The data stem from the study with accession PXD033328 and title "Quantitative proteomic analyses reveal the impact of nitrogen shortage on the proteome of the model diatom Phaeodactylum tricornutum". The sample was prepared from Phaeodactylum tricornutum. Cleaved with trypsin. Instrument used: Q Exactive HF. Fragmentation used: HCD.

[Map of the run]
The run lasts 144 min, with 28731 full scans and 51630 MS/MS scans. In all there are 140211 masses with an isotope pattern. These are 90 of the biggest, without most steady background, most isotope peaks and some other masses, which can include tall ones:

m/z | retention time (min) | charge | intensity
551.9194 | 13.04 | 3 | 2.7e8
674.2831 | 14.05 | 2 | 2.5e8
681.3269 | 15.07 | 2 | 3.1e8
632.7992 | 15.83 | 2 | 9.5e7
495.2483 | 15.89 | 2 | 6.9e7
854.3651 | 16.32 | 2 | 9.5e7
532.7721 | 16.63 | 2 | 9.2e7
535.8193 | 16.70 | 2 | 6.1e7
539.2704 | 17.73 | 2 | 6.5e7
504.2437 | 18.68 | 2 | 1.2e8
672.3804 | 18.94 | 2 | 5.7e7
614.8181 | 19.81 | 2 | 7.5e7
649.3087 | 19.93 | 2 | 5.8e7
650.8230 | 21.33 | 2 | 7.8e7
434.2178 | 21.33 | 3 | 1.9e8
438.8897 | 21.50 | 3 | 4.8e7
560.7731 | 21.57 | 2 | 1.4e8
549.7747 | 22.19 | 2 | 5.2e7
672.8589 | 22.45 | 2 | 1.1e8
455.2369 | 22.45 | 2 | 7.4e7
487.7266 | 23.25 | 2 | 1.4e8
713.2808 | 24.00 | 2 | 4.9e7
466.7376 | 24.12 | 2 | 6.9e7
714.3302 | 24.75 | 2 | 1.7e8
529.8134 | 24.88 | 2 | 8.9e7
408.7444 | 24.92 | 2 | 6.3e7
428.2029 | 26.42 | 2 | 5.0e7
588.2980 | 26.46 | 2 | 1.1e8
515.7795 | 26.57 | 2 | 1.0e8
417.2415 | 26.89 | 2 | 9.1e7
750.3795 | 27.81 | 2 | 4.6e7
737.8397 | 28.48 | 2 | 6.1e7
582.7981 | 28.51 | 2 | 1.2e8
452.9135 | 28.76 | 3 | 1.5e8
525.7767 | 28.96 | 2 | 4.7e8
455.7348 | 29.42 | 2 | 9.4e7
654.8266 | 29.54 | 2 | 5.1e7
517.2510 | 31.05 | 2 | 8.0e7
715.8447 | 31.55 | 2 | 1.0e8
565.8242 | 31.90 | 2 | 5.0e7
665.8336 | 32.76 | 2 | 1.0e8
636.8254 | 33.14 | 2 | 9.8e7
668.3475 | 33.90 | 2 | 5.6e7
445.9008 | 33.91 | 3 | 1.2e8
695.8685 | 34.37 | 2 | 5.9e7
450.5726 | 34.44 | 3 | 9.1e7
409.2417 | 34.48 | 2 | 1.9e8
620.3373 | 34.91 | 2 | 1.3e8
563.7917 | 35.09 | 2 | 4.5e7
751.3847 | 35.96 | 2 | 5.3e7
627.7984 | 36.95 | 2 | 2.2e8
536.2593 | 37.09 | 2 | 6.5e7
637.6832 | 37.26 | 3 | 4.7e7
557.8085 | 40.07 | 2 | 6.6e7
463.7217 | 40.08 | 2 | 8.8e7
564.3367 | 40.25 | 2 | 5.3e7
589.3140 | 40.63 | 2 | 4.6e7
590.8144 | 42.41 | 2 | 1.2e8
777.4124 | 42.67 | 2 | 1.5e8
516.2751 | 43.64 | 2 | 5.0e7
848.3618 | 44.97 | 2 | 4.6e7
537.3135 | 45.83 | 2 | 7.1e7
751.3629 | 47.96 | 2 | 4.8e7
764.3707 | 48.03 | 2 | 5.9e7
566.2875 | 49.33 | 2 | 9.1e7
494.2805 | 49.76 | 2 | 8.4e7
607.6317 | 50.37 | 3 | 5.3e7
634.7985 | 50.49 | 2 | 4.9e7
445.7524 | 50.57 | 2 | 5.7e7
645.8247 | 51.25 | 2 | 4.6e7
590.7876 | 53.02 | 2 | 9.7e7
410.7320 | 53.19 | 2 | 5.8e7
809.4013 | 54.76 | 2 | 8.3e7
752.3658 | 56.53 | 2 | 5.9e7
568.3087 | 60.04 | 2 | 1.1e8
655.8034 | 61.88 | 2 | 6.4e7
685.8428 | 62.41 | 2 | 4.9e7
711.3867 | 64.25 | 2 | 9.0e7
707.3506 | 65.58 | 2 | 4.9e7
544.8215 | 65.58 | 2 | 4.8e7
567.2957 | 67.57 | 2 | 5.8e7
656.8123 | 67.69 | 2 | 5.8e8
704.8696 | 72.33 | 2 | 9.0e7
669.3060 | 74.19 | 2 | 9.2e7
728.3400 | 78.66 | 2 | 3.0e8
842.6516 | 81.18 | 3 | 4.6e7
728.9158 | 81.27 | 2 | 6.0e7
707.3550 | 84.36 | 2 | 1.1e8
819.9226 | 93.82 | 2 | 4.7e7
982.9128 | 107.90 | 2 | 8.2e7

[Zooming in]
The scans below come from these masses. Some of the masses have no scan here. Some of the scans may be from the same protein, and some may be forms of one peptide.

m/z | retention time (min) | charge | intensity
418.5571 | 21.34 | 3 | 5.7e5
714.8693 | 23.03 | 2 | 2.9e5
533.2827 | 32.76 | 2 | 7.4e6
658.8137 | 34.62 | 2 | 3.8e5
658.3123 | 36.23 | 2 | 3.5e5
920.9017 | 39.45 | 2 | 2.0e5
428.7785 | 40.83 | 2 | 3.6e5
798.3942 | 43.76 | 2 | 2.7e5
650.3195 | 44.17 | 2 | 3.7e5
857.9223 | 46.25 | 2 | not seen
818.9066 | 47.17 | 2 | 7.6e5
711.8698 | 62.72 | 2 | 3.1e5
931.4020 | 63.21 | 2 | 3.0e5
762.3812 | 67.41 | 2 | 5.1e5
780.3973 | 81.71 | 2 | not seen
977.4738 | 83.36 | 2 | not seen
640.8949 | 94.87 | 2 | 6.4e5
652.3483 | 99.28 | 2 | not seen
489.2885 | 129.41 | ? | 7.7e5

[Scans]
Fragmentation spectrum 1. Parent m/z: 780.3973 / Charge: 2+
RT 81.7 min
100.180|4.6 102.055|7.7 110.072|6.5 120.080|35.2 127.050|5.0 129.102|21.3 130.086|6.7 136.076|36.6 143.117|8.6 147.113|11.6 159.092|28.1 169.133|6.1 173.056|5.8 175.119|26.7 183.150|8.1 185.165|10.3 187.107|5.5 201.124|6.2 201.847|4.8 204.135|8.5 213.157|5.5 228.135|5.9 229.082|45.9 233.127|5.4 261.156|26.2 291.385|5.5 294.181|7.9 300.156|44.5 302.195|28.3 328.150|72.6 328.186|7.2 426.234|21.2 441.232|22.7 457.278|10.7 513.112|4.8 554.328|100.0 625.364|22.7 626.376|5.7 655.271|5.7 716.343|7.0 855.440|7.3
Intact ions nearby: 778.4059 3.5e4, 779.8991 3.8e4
Explained peaks: none made
Best hit: no reliable match

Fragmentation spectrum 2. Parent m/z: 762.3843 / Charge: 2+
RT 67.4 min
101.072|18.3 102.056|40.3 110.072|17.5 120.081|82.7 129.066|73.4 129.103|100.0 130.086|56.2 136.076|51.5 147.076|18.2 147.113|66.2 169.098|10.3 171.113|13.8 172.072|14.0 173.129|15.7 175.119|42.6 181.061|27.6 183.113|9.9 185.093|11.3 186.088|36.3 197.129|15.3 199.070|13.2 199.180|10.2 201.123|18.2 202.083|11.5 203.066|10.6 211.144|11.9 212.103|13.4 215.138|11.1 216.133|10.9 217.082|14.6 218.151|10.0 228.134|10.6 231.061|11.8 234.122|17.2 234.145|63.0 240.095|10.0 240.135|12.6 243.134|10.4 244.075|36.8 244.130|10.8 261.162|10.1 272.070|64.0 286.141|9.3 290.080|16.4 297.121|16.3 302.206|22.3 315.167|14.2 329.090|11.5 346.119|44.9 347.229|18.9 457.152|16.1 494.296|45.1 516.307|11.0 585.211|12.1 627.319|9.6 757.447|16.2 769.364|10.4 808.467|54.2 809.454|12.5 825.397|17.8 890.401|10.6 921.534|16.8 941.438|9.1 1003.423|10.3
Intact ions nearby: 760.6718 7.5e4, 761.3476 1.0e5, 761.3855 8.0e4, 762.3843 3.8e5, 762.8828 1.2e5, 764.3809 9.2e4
Explained peaks:
| m/z | ion |
|---|---|
| 147.113 | y1 +K |
| 234.145 | y2 +S |
| 347.229 | y3 +L |
| 494.296 | y4 +F |
| 808.467 | y7 +SNI |
| 921.534 | y8 +L |
| 290.080 | b2 +EC(+57.02) |
| 129.103 | y1-H2O |
| 130.086 | y1-NH3 |
| 216.133 | y2-H2O |
| 272.070 | b2-H2O |
| 329.090 | b3-H2O |
| 457.152 | b4-H2O |
| 585.211 | b5-H2O |
| 102.056 | a1 |
| 315.167 | internal LSN |
| 346.119 | internal C(+57.02)GQ |
| 101.072 | imm. Q |
| 120.081 | imm. F |
Best hit: EC(+57.02)GQQLSNIFLSK [fairly confident, 90%]
From: MI domain-containing protein (PHATRDRAFT_47943, B7G5G1)

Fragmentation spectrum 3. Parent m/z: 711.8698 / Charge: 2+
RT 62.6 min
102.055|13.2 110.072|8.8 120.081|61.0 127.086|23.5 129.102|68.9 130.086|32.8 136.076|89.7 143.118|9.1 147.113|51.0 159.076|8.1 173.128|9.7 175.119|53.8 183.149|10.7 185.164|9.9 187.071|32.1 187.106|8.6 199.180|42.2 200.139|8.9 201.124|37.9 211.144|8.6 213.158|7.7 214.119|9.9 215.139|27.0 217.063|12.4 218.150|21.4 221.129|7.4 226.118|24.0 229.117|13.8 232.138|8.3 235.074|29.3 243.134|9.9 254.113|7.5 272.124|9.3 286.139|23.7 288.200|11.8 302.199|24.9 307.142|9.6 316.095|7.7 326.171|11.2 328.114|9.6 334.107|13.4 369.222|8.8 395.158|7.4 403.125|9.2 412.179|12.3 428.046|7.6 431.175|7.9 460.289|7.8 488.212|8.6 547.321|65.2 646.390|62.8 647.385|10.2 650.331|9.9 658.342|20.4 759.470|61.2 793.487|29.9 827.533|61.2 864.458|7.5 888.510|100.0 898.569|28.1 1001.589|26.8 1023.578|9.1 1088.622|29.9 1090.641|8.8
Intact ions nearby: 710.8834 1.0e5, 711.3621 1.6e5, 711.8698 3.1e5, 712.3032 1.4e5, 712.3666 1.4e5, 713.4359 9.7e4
Explained peaks:
| m/z | ion |
|---|---|
| 175.119 | y1 +R |
| 288.200 | y2 +I |
| 460.289 | y4 +AT |
| 547.321 | y5 +S |
| 646.390 | y6 +V |
| 759.470 | y7 +L |
| 888.510 | y8 +E |
| 1001.589 | y9 +L |
| 1088.622 | y10 +S |
| 187.071 | b2 +GE |
| 334.107 | b3 +M(+15.99) |
| 316.095 | b3-H2O |
| 403.125 | b4-H2O |
| 159.076 | a2 |
| 102.055 | imm. E |
Best hit: GEM(+15.99)SLELVSATIR as its M+1 isotope [confident, 99%]
From: MI domain-containing protein (PHATRDRAFT_47943, B7G5G1)

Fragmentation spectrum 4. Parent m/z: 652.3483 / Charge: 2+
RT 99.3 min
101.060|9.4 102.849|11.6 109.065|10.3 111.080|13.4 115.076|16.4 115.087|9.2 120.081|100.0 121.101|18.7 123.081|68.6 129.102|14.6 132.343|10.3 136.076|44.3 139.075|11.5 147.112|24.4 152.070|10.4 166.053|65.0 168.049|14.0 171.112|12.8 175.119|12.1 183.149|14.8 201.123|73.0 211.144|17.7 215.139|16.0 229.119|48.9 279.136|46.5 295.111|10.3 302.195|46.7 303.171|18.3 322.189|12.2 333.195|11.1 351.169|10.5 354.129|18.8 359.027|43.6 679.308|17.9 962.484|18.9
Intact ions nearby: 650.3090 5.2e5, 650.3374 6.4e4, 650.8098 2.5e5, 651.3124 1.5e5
Explained peaks:
| m/z | ion |
|---|---|
| 147.112 | y1 +K |
| 333.195 | y2 +W |
| 679.308 | y6 |
| 962.484 | y9 +GLI |
| 229.119 | b2 +DL |
| 129.102 | y1-H2O |
| 201.123 | a2 |
Best hit: DLIGLIGSDSWK [fairly confident, 90%]
From: MI domain-containing protein (PHATRDRAFT_47943, B7G5G1)

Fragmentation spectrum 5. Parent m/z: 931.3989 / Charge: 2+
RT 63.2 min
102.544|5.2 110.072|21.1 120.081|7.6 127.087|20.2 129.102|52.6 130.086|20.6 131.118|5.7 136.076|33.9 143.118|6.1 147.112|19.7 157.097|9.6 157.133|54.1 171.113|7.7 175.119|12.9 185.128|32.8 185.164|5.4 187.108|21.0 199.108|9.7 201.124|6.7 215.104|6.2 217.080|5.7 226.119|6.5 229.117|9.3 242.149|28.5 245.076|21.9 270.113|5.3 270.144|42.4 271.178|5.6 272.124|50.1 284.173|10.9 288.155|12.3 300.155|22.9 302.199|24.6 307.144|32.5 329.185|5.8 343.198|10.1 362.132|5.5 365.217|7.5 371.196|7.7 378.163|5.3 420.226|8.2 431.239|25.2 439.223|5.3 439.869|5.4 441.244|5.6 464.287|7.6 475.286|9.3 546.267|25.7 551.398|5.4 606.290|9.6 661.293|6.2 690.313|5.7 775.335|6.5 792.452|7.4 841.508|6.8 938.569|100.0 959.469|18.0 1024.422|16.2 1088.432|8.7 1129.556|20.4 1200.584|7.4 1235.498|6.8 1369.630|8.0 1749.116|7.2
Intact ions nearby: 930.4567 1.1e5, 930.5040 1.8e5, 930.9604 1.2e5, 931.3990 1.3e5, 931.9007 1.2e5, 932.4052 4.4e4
Explained peaks:
| m/z | ion |
|---|---|
| 147.112 | y1 +K |
| 307.144 | y2 +C(+57.02) |
| 420.226 | y3 +L |
| 606.290 | y5 +AD |
| 1088.432 | y9 |
| 1235.498 | y10 +F |
| 185.128 | b2 +AI |
| 300.155 | b3 +D |
| 129.102 | y1-H2O |
| 130.086 | y1-NH3 |
| 157.133 | a2 |
| 120.081 | imm. F |
| 136.076 | imm. Y |
Best hit: AIDEPTFGDM(+15.99)YADLC(+57.02)K [confident, 99%]
From: MI domain-containing protein (PHATRDRAFT_47943, B7G5G1)

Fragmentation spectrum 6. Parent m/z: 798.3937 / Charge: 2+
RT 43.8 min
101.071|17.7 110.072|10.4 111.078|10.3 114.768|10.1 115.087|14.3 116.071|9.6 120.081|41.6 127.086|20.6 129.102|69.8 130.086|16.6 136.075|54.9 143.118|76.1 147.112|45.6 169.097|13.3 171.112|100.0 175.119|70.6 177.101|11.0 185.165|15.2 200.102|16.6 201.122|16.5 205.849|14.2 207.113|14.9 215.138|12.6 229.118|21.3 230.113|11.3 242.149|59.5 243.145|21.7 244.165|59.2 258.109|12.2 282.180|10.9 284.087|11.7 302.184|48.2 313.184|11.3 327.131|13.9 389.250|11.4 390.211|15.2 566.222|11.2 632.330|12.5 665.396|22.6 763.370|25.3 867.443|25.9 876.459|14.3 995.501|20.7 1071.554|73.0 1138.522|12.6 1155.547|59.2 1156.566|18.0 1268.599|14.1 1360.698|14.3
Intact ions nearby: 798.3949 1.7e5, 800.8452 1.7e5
Explained peaks:
| m/z | ion |
|---|---|
| 175.119 | y1 +R |
| 389.250 | y3 +TI |
| 665.396 | y5 +YL |
| 867.443 | y7 +SD |
| 995.501 | y8 +Q |
| 1155.547 | y9 +C(+57.02) |
| 171.112 | b2 +AV |
| 242.149 | b3 +A |
| 313.184 | b4 +A |
| 1138.522 | y9-NH3 |
| 143.118 | a2 |
| 101.071 | imm. Q |
| 136.075 | imm. Y |
Best hit: AVAAQC(+57.02)QSDYLTIR [confident, 99%]
From: OTU domain-containing protein (PHATRDRAFT_49012, B7G972)

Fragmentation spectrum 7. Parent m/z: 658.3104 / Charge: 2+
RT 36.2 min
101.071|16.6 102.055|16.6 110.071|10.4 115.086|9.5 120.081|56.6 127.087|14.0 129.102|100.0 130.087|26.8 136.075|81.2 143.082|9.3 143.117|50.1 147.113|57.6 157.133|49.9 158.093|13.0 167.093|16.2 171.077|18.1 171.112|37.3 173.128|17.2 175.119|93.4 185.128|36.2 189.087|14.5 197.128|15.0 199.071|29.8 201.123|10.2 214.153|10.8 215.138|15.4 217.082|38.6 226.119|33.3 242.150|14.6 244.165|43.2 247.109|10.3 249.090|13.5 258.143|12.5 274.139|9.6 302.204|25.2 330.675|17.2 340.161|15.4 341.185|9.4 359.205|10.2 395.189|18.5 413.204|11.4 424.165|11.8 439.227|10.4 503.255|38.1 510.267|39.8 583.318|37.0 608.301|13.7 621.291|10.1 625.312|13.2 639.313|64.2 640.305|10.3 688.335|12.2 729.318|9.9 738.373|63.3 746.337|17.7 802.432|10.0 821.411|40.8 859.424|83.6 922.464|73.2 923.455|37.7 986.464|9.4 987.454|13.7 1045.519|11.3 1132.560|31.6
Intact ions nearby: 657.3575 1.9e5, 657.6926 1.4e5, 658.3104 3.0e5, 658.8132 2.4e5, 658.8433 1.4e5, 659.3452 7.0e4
Explained peaks:
| m/z | ion |
|---|---|
| 175.119 | y1 +R |
| 439.227 | y3 +TY |
| 510.267 | y4 +A |
| 639.313 | y5 +E |
| 738.373 | y6 +V |
| 986.464 | y8 +TM(+15.99) |
| 217.082 | b2 +ES |
| 158.093 | y1-NH3 |
| 621.291 | y5-H2O |
| 821.411 | y7-CH4SO |
| 922.464 | y8-CH4SO |
| 199.071 | b2-H2O |
| 413.204 | b4-H2O |
| 102.055 | a1 |
| 189.087 | a2 |
| 136.075 | imm. Y |
Best hit: ESITM(+15.99)VEATYR [confident, 99%]
From: NADP-dependent oxidoreductase domain-containing protein (PHATRDRAFT_43140, B7FQS2)

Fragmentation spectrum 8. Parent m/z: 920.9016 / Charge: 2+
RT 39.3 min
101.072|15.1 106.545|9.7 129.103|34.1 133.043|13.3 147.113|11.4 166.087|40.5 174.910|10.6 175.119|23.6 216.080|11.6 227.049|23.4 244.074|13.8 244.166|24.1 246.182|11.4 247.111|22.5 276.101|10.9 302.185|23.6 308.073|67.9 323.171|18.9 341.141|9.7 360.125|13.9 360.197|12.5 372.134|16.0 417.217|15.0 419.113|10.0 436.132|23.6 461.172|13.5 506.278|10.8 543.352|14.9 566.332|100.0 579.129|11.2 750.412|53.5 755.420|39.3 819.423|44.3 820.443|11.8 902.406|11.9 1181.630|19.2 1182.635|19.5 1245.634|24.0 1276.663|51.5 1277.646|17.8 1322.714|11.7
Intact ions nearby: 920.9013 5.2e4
Explained peaks:
| m/z | ion |
|---|---|
| 147.113 | y1 +K |
| 246.182 | y2 +V |
| 819.423 | y7 |
| 1245.634 | y11 |
| 308.073 | b2 +C(+57.02)M(+15.99) |
| 436.132 | b3 +Q |
| 129.103 | y1-H2O |
| 543.352 | y5-CH4SO |
| 244.074 | b2-CH4SO |
| 372.134 | b3-CH4SO |
| 419.113 | b3-NH3 |
| 579.129 | b4-NH3 |
| 133.043 | a1 |
| 360.125 | internal PDM(+15.99) |
| 461.172 | internal PDM(+15.99)T |
| 101.072 | imm. Q |
Best hit: C(+57.02)M(+15.99)QC(+57.02)PESLPDM(+15.99)TIVK [fairly confident, 90%]
From: MI domain-containing protein (PHATRDRAFT_47943, B7G5G1)

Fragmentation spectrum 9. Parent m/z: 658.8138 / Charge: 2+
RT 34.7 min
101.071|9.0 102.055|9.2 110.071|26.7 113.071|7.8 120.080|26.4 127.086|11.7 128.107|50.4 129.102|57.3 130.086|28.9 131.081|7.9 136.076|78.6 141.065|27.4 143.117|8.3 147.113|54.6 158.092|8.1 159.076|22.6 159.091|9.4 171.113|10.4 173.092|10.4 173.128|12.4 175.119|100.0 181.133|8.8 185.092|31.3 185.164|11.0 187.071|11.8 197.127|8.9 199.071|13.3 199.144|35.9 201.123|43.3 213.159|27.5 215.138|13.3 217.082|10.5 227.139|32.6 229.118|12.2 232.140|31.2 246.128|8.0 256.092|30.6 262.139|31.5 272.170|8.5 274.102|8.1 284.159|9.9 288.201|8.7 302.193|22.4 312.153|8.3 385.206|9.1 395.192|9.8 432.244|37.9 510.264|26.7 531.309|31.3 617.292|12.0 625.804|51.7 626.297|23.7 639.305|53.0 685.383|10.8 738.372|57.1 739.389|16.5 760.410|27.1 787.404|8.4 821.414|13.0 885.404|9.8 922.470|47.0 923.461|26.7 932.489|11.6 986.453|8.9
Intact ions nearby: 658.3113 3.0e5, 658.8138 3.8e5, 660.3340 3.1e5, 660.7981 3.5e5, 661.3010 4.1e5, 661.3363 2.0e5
Explained peaks:
| m/z | ion |
|---|---|
| 175.119 | y1 +R |
| 510.264 | y4 +ATY |
| 639.305 | y5 +E |
| 738.372 | y6 +V |
| 885.404 | y7 +M(+15.99) |
| 986.453 | y8 +T |
| 217.082 | b2 +ES |
| 158.092 | y1-NH3 |
| 821.414 | y7-CH4SO |
| 199.071 | b2-H2O |
| 312.153 | b3-H2O |
| 102.055 | a1 |
| 136.076 | imm. Y |
Best hit: ESITM(+15.99)VEATYR as its M+1 isotope [confident, 99%]
From: NADP-dependent oxidoreductase domain-containing protein (PHATRDRAFT_43140, B7FQS2)

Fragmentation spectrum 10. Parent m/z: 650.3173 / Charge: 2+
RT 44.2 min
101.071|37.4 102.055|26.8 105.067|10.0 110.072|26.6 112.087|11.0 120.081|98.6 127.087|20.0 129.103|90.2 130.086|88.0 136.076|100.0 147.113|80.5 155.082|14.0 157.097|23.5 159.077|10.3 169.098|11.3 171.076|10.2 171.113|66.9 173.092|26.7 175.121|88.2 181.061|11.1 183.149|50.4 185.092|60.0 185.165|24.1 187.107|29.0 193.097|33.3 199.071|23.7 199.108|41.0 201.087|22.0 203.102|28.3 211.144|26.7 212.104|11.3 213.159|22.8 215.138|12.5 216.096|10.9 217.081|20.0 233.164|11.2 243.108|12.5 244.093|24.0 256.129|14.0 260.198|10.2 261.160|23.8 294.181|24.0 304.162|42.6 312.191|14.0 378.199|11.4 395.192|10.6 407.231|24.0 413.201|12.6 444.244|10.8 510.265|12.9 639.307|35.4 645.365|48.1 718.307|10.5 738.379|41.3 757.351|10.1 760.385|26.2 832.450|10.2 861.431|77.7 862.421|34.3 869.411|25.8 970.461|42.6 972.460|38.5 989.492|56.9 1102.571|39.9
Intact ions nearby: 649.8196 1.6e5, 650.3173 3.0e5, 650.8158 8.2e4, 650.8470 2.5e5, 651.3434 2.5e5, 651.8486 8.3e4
Against scan 7, this peptide measures about 15.99 Da lighter. The peaks in common include that scan's b2, y1, y4, y5 and y6. Moved by the same mass: scan 7's y8 to 970.461.
Explained peaks:
| m/z | ion |
|---|---|
| 175.121 | y1 +R |
| 510.265 | y4 +ATY |
| 639.307 | y5 +E |
| 738.379 | y6 +V |
| 869.411 | y7 +M |
| 970.461 | y8 +T |
| 217.081 | b2 +ES |
| 199.071 | b2-H2O |
| 413.201 | b4-H2O |
| 102.055 | a1 |
| 112.087 | imm. R-NH3 |
| 136.076 | imm. Y |
Best hit: ESITMVEATYR [confident, 99%]
From: NADP-dependent oxidoreductase domain-containing protein (PHATRDRAFT_43140, B7FQS2)
Likely co-fragmented peptide: TPLQTDVLEER/2 at m/z 650.84, with b2 199.108, y2 304.162, b3 312.191, y6 760.385, y7 861.431, y8 989.492, y9 1102.571

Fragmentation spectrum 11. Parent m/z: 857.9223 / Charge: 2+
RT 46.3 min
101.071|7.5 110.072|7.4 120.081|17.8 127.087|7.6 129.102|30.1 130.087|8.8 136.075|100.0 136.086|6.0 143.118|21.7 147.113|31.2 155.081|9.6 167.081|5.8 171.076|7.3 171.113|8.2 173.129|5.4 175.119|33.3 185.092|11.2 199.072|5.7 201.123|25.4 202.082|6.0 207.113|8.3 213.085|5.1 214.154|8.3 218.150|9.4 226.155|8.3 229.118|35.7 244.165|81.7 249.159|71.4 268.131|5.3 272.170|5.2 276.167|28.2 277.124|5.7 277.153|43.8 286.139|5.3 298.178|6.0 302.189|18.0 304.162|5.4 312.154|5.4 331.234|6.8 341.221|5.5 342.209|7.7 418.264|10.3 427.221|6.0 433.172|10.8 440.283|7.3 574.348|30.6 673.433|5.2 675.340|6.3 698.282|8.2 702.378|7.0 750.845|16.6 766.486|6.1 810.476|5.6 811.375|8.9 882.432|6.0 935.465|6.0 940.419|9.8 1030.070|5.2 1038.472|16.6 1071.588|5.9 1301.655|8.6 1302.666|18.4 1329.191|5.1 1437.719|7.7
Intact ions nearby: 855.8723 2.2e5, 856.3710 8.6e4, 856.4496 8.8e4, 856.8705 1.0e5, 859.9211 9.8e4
Explained peaks:
| m/z | ion |
|---|---|
| 147.113 | y1 +K |
| 218.150 | y2 +A |
| 331.234 | y3 +L |
| 574.348 | y6 +GSV |
| 673.433 | y7 +V |
| 277.153 | b2 +IY |
| 129.102 | y1-H2O |
| 130.087 | y1-NH3 |
| 201.123 | y2-NH3 |
| 249.159 | a2 |
| 202.082 | internal GGS |
| 136.075 | imm. Y |
Best hit: IYAGGSTEDM(+15.99)VGSVLAK as its M+1 isotope [fairly confident, 85%] or something else [doubtful, 15%]
From: NADP-dependent oxidoreductase domain-containing protein (PHATRDRAFT_43140, B7FQS2)

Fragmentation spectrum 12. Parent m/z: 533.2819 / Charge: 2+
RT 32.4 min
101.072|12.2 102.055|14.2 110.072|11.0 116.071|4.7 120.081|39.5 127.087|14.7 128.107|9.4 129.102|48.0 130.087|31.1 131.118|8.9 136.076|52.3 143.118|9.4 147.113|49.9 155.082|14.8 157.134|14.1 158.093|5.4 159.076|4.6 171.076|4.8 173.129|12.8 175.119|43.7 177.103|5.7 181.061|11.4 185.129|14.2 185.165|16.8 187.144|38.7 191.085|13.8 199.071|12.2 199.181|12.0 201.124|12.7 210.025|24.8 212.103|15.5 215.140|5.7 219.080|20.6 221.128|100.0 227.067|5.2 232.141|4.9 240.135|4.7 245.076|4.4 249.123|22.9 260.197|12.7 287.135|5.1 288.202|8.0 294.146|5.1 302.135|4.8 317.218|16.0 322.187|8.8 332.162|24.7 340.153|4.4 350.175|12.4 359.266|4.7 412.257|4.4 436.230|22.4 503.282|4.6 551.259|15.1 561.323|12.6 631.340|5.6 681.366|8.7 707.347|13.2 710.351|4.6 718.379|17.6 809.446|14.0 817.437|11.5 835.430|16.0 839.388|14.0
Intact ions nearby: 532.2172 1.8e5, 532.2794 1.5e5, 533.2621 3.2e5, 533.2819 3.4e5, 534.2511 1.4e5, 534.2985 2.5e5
Explained peaks:
| m/z | ion |
|---|---|
| 147.113 | y1 +K |
| 260.197 | y2 +L |
| 317.218 | y3 +G |
| 503.282 | y5 +AD |
| 631.340 | y7 +GA |
| 718.379 | y8 +S |
| 817.437 | y9 +V |
| 249.123 | b2 +TF |
| 129.102 | y1-H2O |
| 130.087 | y1-NH3 |
| 221.128 | a2 |
| 287.135 | internal SGAA |
| 120.081 | imm. F |
Best hit: TFVSGAADGLK [confident, 99%]
From: Guanine nucleotide-binding protein subunit beta-like protein (PTTT1_LOCUS55505, A0A8J9TPX7)

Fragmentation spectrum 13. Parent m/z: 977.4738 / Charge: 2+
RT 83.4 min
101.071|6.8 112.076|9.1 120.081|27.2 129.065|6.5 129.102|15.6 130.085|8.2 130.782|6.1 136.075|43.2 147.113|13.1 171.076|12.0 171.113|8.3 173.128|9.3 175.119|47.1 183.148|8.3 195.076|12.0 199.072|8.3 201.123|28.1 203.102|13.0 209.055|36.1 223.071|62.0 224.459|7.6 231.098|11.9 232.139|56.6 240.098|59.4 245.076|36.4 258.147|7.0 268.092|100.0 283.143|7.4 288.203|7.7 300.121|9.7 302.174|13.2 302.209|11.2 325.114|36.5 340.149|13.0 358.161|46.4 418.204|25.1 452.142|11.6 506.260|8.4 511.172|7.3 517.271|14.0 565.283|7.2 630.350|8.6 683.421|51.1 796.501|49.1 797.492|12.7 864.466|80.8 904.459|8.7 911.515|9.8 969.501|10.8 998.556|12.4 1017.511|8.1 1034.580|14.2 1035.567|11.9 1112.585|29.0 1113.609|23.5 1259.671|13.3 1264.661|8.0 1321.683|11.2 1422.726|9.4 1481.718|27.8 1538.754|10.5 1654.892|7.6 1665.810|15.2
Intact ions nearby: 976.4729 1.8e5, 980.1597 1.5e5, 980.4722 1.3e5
Explained peaks:
| m/z | ion |
|---|---|
| 147.113 | y1 +K |
| 129.065 | b2 +AG |
| 797.492 | b8 |
| 911.515 | b9 +N |
| 998.556 | b10 +S |
| 1113.609 | b11 +D |
| 129.102 | y1-H2O |
| 130.085 | y1-NH3 |
| 101.071 | a2 |
Best hit: AGVTLVQKNSDRMMDC(+57.02)K as its M+1 isotope [doubtful, 35%] or QALRDRDNNEAAPSGSPR [doubtful, 20%] or something else [tentative, 45%]
More than one sequence is compatible with the scan.
From: MI domain-containing protein (PHATRDRAFT_47943, B7G5G1), if the peptide is right

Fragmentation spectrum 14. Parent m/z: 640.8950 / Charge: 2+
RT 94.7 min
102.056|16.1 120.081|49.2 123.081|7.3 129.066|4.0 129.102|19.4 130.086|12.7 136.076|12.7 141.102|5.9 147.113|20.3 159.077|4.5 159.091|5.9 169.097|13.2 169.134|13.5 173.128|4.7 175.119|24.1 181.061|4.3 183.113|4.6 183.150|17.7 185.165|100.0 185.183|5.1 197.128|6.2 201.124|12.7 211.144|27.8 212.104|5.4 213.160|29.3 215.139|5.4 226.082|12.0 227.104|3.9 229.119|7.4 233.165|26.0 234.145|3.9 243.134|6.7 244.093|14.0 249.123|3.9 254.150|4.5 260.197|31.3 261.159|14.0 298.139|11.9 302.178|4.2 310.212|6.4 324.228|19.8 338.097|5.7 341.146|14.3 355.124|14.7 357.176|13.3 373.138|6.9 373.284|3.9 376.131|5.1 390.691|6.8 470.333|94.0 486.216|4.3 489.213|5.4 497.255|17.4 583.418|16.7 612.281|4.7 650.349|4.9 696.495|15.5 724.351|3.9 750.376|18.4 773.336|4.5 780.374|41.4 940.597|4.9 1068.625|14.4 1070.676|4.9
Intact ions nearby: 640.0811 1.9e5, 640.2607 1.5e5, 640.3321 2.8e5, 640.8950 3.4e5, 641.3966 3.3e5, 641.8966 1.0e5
Explained peaks:
| m/z | ion |
|---|---|
| 147.113 | y1 +K |
| 260.197 | y2 +L |
| 373.284 | y3 +L |
| 470.333 | y4 +P |
| 583.418 | y5 +L |
| 696.495 | y6 +L |
| 1068.625 | y9 +ENE |
| 213.160 | b2 +LV |
| 129.102 | y1-H2O |
| 130.086 | y1-NH3 |
| 185.165 | a2 |
| 324.228 | internal LLP |
| 355.124 | internal ENE-H2O |
| 357.176 | internal NEL |
| 373.138 | internal ENE |
| 486.216 | internal ENEL |
| 102.056 | imm. E |
Best hit: LVENELLPLLK [confident, 99%]
From: NADP-dependent oxidoreductase domain-containing protein (PHATRDRAFT_43140, B7FQS2)

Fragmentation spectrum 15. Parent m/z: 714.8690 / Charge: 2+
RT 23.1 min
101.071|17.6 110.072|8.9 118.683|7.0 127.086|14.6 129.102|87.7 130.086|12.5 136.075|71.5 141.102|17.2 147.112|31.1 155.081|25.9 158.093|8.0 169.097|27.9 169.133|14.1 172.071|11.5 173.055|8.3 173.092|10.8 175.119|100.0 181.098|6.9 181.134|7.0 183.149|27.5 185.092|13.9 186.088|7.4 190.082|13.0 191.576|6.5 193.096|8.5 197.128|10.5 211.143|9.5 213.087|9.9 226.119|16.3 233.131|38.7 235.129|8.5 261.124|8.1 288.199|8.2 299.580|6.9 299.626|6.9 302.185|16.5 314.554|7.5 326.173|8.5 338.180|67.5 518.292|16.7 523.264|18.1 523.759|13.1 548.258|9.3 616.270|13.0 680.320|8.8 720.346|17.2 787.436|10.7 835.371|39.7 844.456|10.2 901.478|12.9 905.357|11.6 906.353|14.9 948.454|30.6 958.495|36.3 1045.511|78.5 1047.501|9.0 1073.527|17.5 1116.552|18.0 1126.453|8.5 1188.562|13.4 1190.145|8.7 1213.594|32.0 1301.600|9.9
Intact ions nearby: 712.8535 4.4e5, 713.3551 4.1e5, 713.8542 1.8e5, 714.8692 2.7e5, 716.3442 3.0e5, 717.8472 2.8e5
Explained peaks:
| m/z | ion |
|---|---|
| 175.119 | y1 +R |
| 518.292 | y4 +TLE |
| 720.346 | y6 +SD |
| 835.371 | y7 +D |
| 948.454 | y8 +L |
| 1045.511 | y9 +P |
| 523.264 | y9^2 |
| 1116.552 | y10 +A |
| 1213.594 | y11 +P |
| 158.093 | y1-NH3 |
Best hit: KSPAPLDSDTLER [confident, 99%]
From: MI domain-containing protein (PHATRDRAFT_47943, B7G5G1)

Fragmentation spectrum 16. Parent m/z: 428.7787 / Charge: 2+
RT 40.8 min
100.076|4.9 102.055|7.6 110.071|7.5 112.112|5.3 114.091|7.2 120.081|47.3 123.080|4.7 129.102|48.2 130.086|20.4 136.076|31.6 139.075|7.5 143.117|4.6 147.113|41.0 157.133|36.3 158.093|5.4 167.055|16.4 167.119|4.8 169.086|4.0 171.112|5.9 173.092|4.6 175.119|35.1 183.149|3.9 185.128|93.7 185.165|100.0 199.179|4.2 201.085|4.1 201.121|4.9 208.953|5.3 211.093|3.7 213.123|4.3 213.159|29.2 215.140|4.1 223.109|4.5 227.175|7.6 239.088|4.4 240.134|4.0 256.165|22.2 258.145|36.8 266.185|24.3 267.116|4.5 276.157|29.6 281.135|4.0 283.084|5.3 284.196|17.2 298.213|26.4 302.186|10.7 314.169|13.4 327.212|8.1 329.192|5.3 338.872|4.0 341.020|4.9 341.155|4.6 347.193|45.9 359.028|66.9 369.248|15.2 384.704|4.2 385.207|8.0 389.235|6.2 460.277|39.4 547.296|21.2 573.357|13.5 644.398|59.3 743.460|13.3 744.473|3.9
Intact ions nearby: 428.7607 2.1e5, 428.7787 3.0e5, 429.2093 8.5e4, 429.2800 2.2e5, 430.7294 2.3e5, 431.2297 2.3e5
Explained peaks:
| m/z | ion |
|---|---|
| 147.113 | y1 +K |
| 276.157 | y2 +E |
| 347.193 | y3 +A |
| 460.277 | y4 +L |
| 573.357 | y5 +I |
| 644.398 | y6 +A |
| 743.460 | y7 +V |
| 213.159 | b2 +IV |
| 284.196 | b3 +A |
| 129.102 | y1-H2O |
| 130.086 | y1-NH3 |
| 258.145 | y2-H2O |
| 266.185 | b3-H2O |
| 185.165 | a2 |
| 143.117 | internal VA-CO |
| 157.133 | internal AI-CO |
| 171.112 | internal VA |
| 173.092 | internal AE-CO |
| 185.128 | internal AI |
| 199.179 | internal IL-CO |
| 201.085 | internal AE |
| 227.175 | internal IL |
| 298.213 | internal AIL |
| 314.169 | internal LAE |
| 369.248 | internal AILA |
| 102.055 | imm. E |
Best hit: IVAILAEK [confident, 99%]
From: MI domain-containing protein (PHATRDRAFT_47943, B7G5G1)

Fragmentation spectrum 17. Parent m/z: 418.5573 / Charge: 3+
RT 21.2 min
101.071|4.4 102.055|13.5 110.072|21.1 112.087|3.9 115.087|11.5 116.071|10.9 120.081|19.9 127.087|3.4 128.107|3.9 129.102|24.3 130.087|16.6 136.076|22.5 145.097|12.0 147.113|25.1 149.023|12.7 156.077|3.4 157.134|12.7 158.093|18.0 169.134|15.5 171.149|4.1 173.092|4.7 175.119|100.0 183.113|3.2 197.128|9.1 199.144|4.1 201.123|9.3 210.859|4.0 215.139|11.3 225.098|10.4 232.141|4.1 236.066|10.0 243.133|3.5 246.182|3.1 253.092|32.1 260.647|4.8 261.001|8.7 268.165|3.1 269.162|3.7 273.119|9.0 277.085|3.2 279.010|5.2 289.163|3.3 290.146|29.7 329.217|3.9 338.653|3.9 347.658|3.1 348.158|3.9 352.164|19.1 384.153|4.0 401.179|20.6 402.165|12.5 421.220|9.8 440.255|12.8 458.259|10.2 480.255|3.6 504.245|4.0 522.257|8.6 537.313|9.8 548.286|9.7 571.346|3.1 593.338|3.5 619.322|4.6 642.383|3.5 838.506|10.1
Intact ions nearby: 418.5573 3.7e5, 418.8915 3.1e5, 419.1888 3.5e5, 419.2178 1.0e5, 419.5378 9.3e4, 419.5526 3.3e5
Explained peaks:
| m/z | ion |
|---|---|
| 147.113 | y1 +K |
| 246.182 | y2 +V |
| 522.257 | y4 +EM(+15.99) |
| 352.164 | b3 +VDH |
| 548.286 | b5 +PV |
| 619.322 | b6 +A |
| 129.102 | y1-H2O |
| 130.087 | y1-NH3 |
| 329.217 | y3-CH4SO |
| 458.259 | y4-CH4SO |
| 504.245 | y4-H2O |
| 571.346 | y5-CH4SO |
| 642.383 | y6-CH4SO |
| 838.506 | y8-CH4SO |
| 102.055 | imm. E |
| 110.072 | imm. H |
Best hit: VDHPVALEM(+15.99)VK [confident, 99%]
From: NADP-dependent oxidoreductase domain-containing protein (PHATRDRAFT_43140, B7FQS2)

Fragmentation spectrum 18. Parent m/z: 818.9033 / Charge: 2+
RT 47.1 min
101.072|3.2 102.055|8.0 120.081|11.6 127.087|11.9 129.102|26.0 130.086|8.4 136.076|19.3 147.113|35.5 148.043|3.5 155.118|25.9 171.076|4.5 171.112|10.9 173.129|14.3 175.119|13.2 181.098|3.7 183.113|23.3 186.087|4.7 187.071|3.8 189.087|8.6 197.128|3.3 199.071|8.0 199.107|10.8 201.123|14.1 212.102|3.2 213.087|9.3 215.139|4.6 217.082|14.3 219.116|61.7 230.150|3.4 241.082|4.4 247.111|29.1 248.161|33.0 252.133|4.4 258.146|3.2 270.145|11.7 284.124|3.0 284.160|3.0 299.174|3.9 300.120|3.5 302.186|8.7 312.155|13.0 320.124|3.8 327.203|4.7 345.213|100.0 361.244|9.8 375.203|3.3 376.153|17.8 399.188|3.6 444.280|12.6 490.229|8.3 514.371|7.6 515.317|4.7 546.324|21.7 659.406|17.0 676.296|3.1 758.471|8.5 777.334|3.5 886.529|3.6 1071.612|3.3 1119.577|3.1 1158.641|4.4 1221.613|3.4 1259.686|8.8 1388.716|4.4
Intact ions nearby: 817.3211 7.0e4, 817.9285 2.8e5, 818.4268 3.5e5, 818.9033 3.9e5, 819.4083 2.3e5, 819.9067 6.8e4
Explained peaks:
| m/z | ion |
|---|---|
| 147.113 | y1 +K |
| 248.161 | y2 +T |
| 345.213 | y3 +P |
| 444.280 | y4 +V |
| 515.317 | y5 +A |
| 1119.577 | y11 |
| 201.123 | b2 +LS |
| 129.102 | y1-H2O |
| 130.086 | y1-NH3 |
| 230.150 | y2-H2O |
| 327.203 | y3-H2O |
| 183.113 | b2-H2O |
| 270.145 | b3-H2O |
| 399.188 | b4-H2O |
| 173.129 | a2 |
| 320.124 | internal DGF |
| 375.203 | internal GFVA |
| 102.055 | imm. E |
| 120.081 | imm. F |
Best hit: LSSETDADGFVAVPTK [fairly confident, 90%]
From: MI domain-containing protein (PHATRDRAFT_47943, B7G5G1)
Likely co-fragmented peptide: M(+15.99)VETSGQQVLGQITK/2 at m/z 817.92, with b2 247.111, y3 361.244, b3 376.153, y5 546.324, y6 659.406, y7 758.471, y8 886.529, y10 1071.612, y11 1158.641

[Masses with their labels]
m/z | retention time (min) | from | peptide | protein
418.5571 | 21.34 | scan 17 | VDHPVALEM(+15.99)VK | NADP-dependent oxidoreductase domain-containing protein (B7FQS2)
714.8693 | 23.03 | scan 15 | KSPAPLDSDTLER | MI domain-containing protein (B7G5G1)
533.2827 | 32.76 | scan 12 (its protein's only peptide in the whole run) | TFVSGAADGLK | Guanine nucleotide-binding protein subunit beta-like protein (A0A8J9TPX7) (rests on one peptide)
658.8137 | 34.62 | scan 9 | ESITM(+15.99)VEATYR as its M+1 isotope | NADP-dependent oxidoreductase domain-containing protein (B7FQS2)
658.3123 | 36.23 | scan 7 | ESITM(+15.99)VEATYR | NADP-dependent oxidoreductase domain-containing protein (B7FQS2)
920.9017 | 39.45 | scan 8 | C(+57.02)M(+15.99)QC(+57.02)PESLPDM(+15.99)TIVK | MI domain-containing protein (B7G5G1)
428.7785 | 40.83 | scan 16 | IVAILAEK | MI domain-containing protein (B7G5G1)
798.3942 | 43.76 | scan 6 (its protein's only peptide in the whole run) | AVAAQC(+57.02)QSDYLTIR | OTU domain-containing protein (B7G972) (rests on one peptide)
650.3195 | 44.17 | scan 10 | ESITMVEATYR | NADP-dependent oxidoreductase domain-containing protein (B7FQS2)
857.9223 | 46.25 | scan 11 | IYAGGSTEDM(+15.99)VGSVLAK as its M+1 isotope | NADP-dependent oxidoreductase domain-containing protein (B7FQS2)
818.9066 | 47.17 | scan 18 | LSSETDADGFVAVPTK | MI domain-containing protein (B7G5G1)
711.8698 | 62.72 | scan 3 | GEM(+15.99)SLELVSATIR as its M+1 isotope | MI domain-containing protein (B7G5G1)
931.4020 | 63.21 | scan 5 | AIDEPTFGDM(+15.99)YADLC(+57.02)K | MI domain-containing protein (B7G5G1)
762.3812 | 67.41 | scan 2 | EC(+57.02)GQQLSNIFLSK | MI domain-containing protein (B7G5G1)
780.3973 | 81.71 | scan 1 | unassigned | -
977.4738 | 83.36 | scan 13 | AGVTLVQKNSDRMMDC(+57.02)K as its M+1 isotope (only a guess) | MI domain-containing protein (B7G5G1), if the peptide is right
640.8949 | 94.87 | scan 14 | LVENELLPLLK | NADP-dependent oxidoreductase domain-containing protein (B7FQS2)
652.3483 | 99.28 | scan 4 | DLIGLIGSDSWK | MI domain-containing protein (B7G5G1)
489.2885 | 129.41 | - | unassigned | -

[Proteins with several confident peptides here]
- Scans 2, 3, 4, 5, 8, 15, 16 and 18: 8 peptides of MI domain-containing protein (PHATRDRAFT_47943, B7G5G1). These scans cover residues 331-345, 507-522, 605-617, 650-662, 913-928, 973-985, 1043-1050 and 1148-1159 of its 1167 residues. Scan 13 may belong here too.
- Scans 7, 9, 10, 11, 14 and 17: 4 peptides of NADP-dependent oxidoreductase domain-containing protein (PHATRDRAFT_43140, B7FQS2). These scans cover residues 24-34, 55-71, 188-198 and 259-269 of its 356 residues.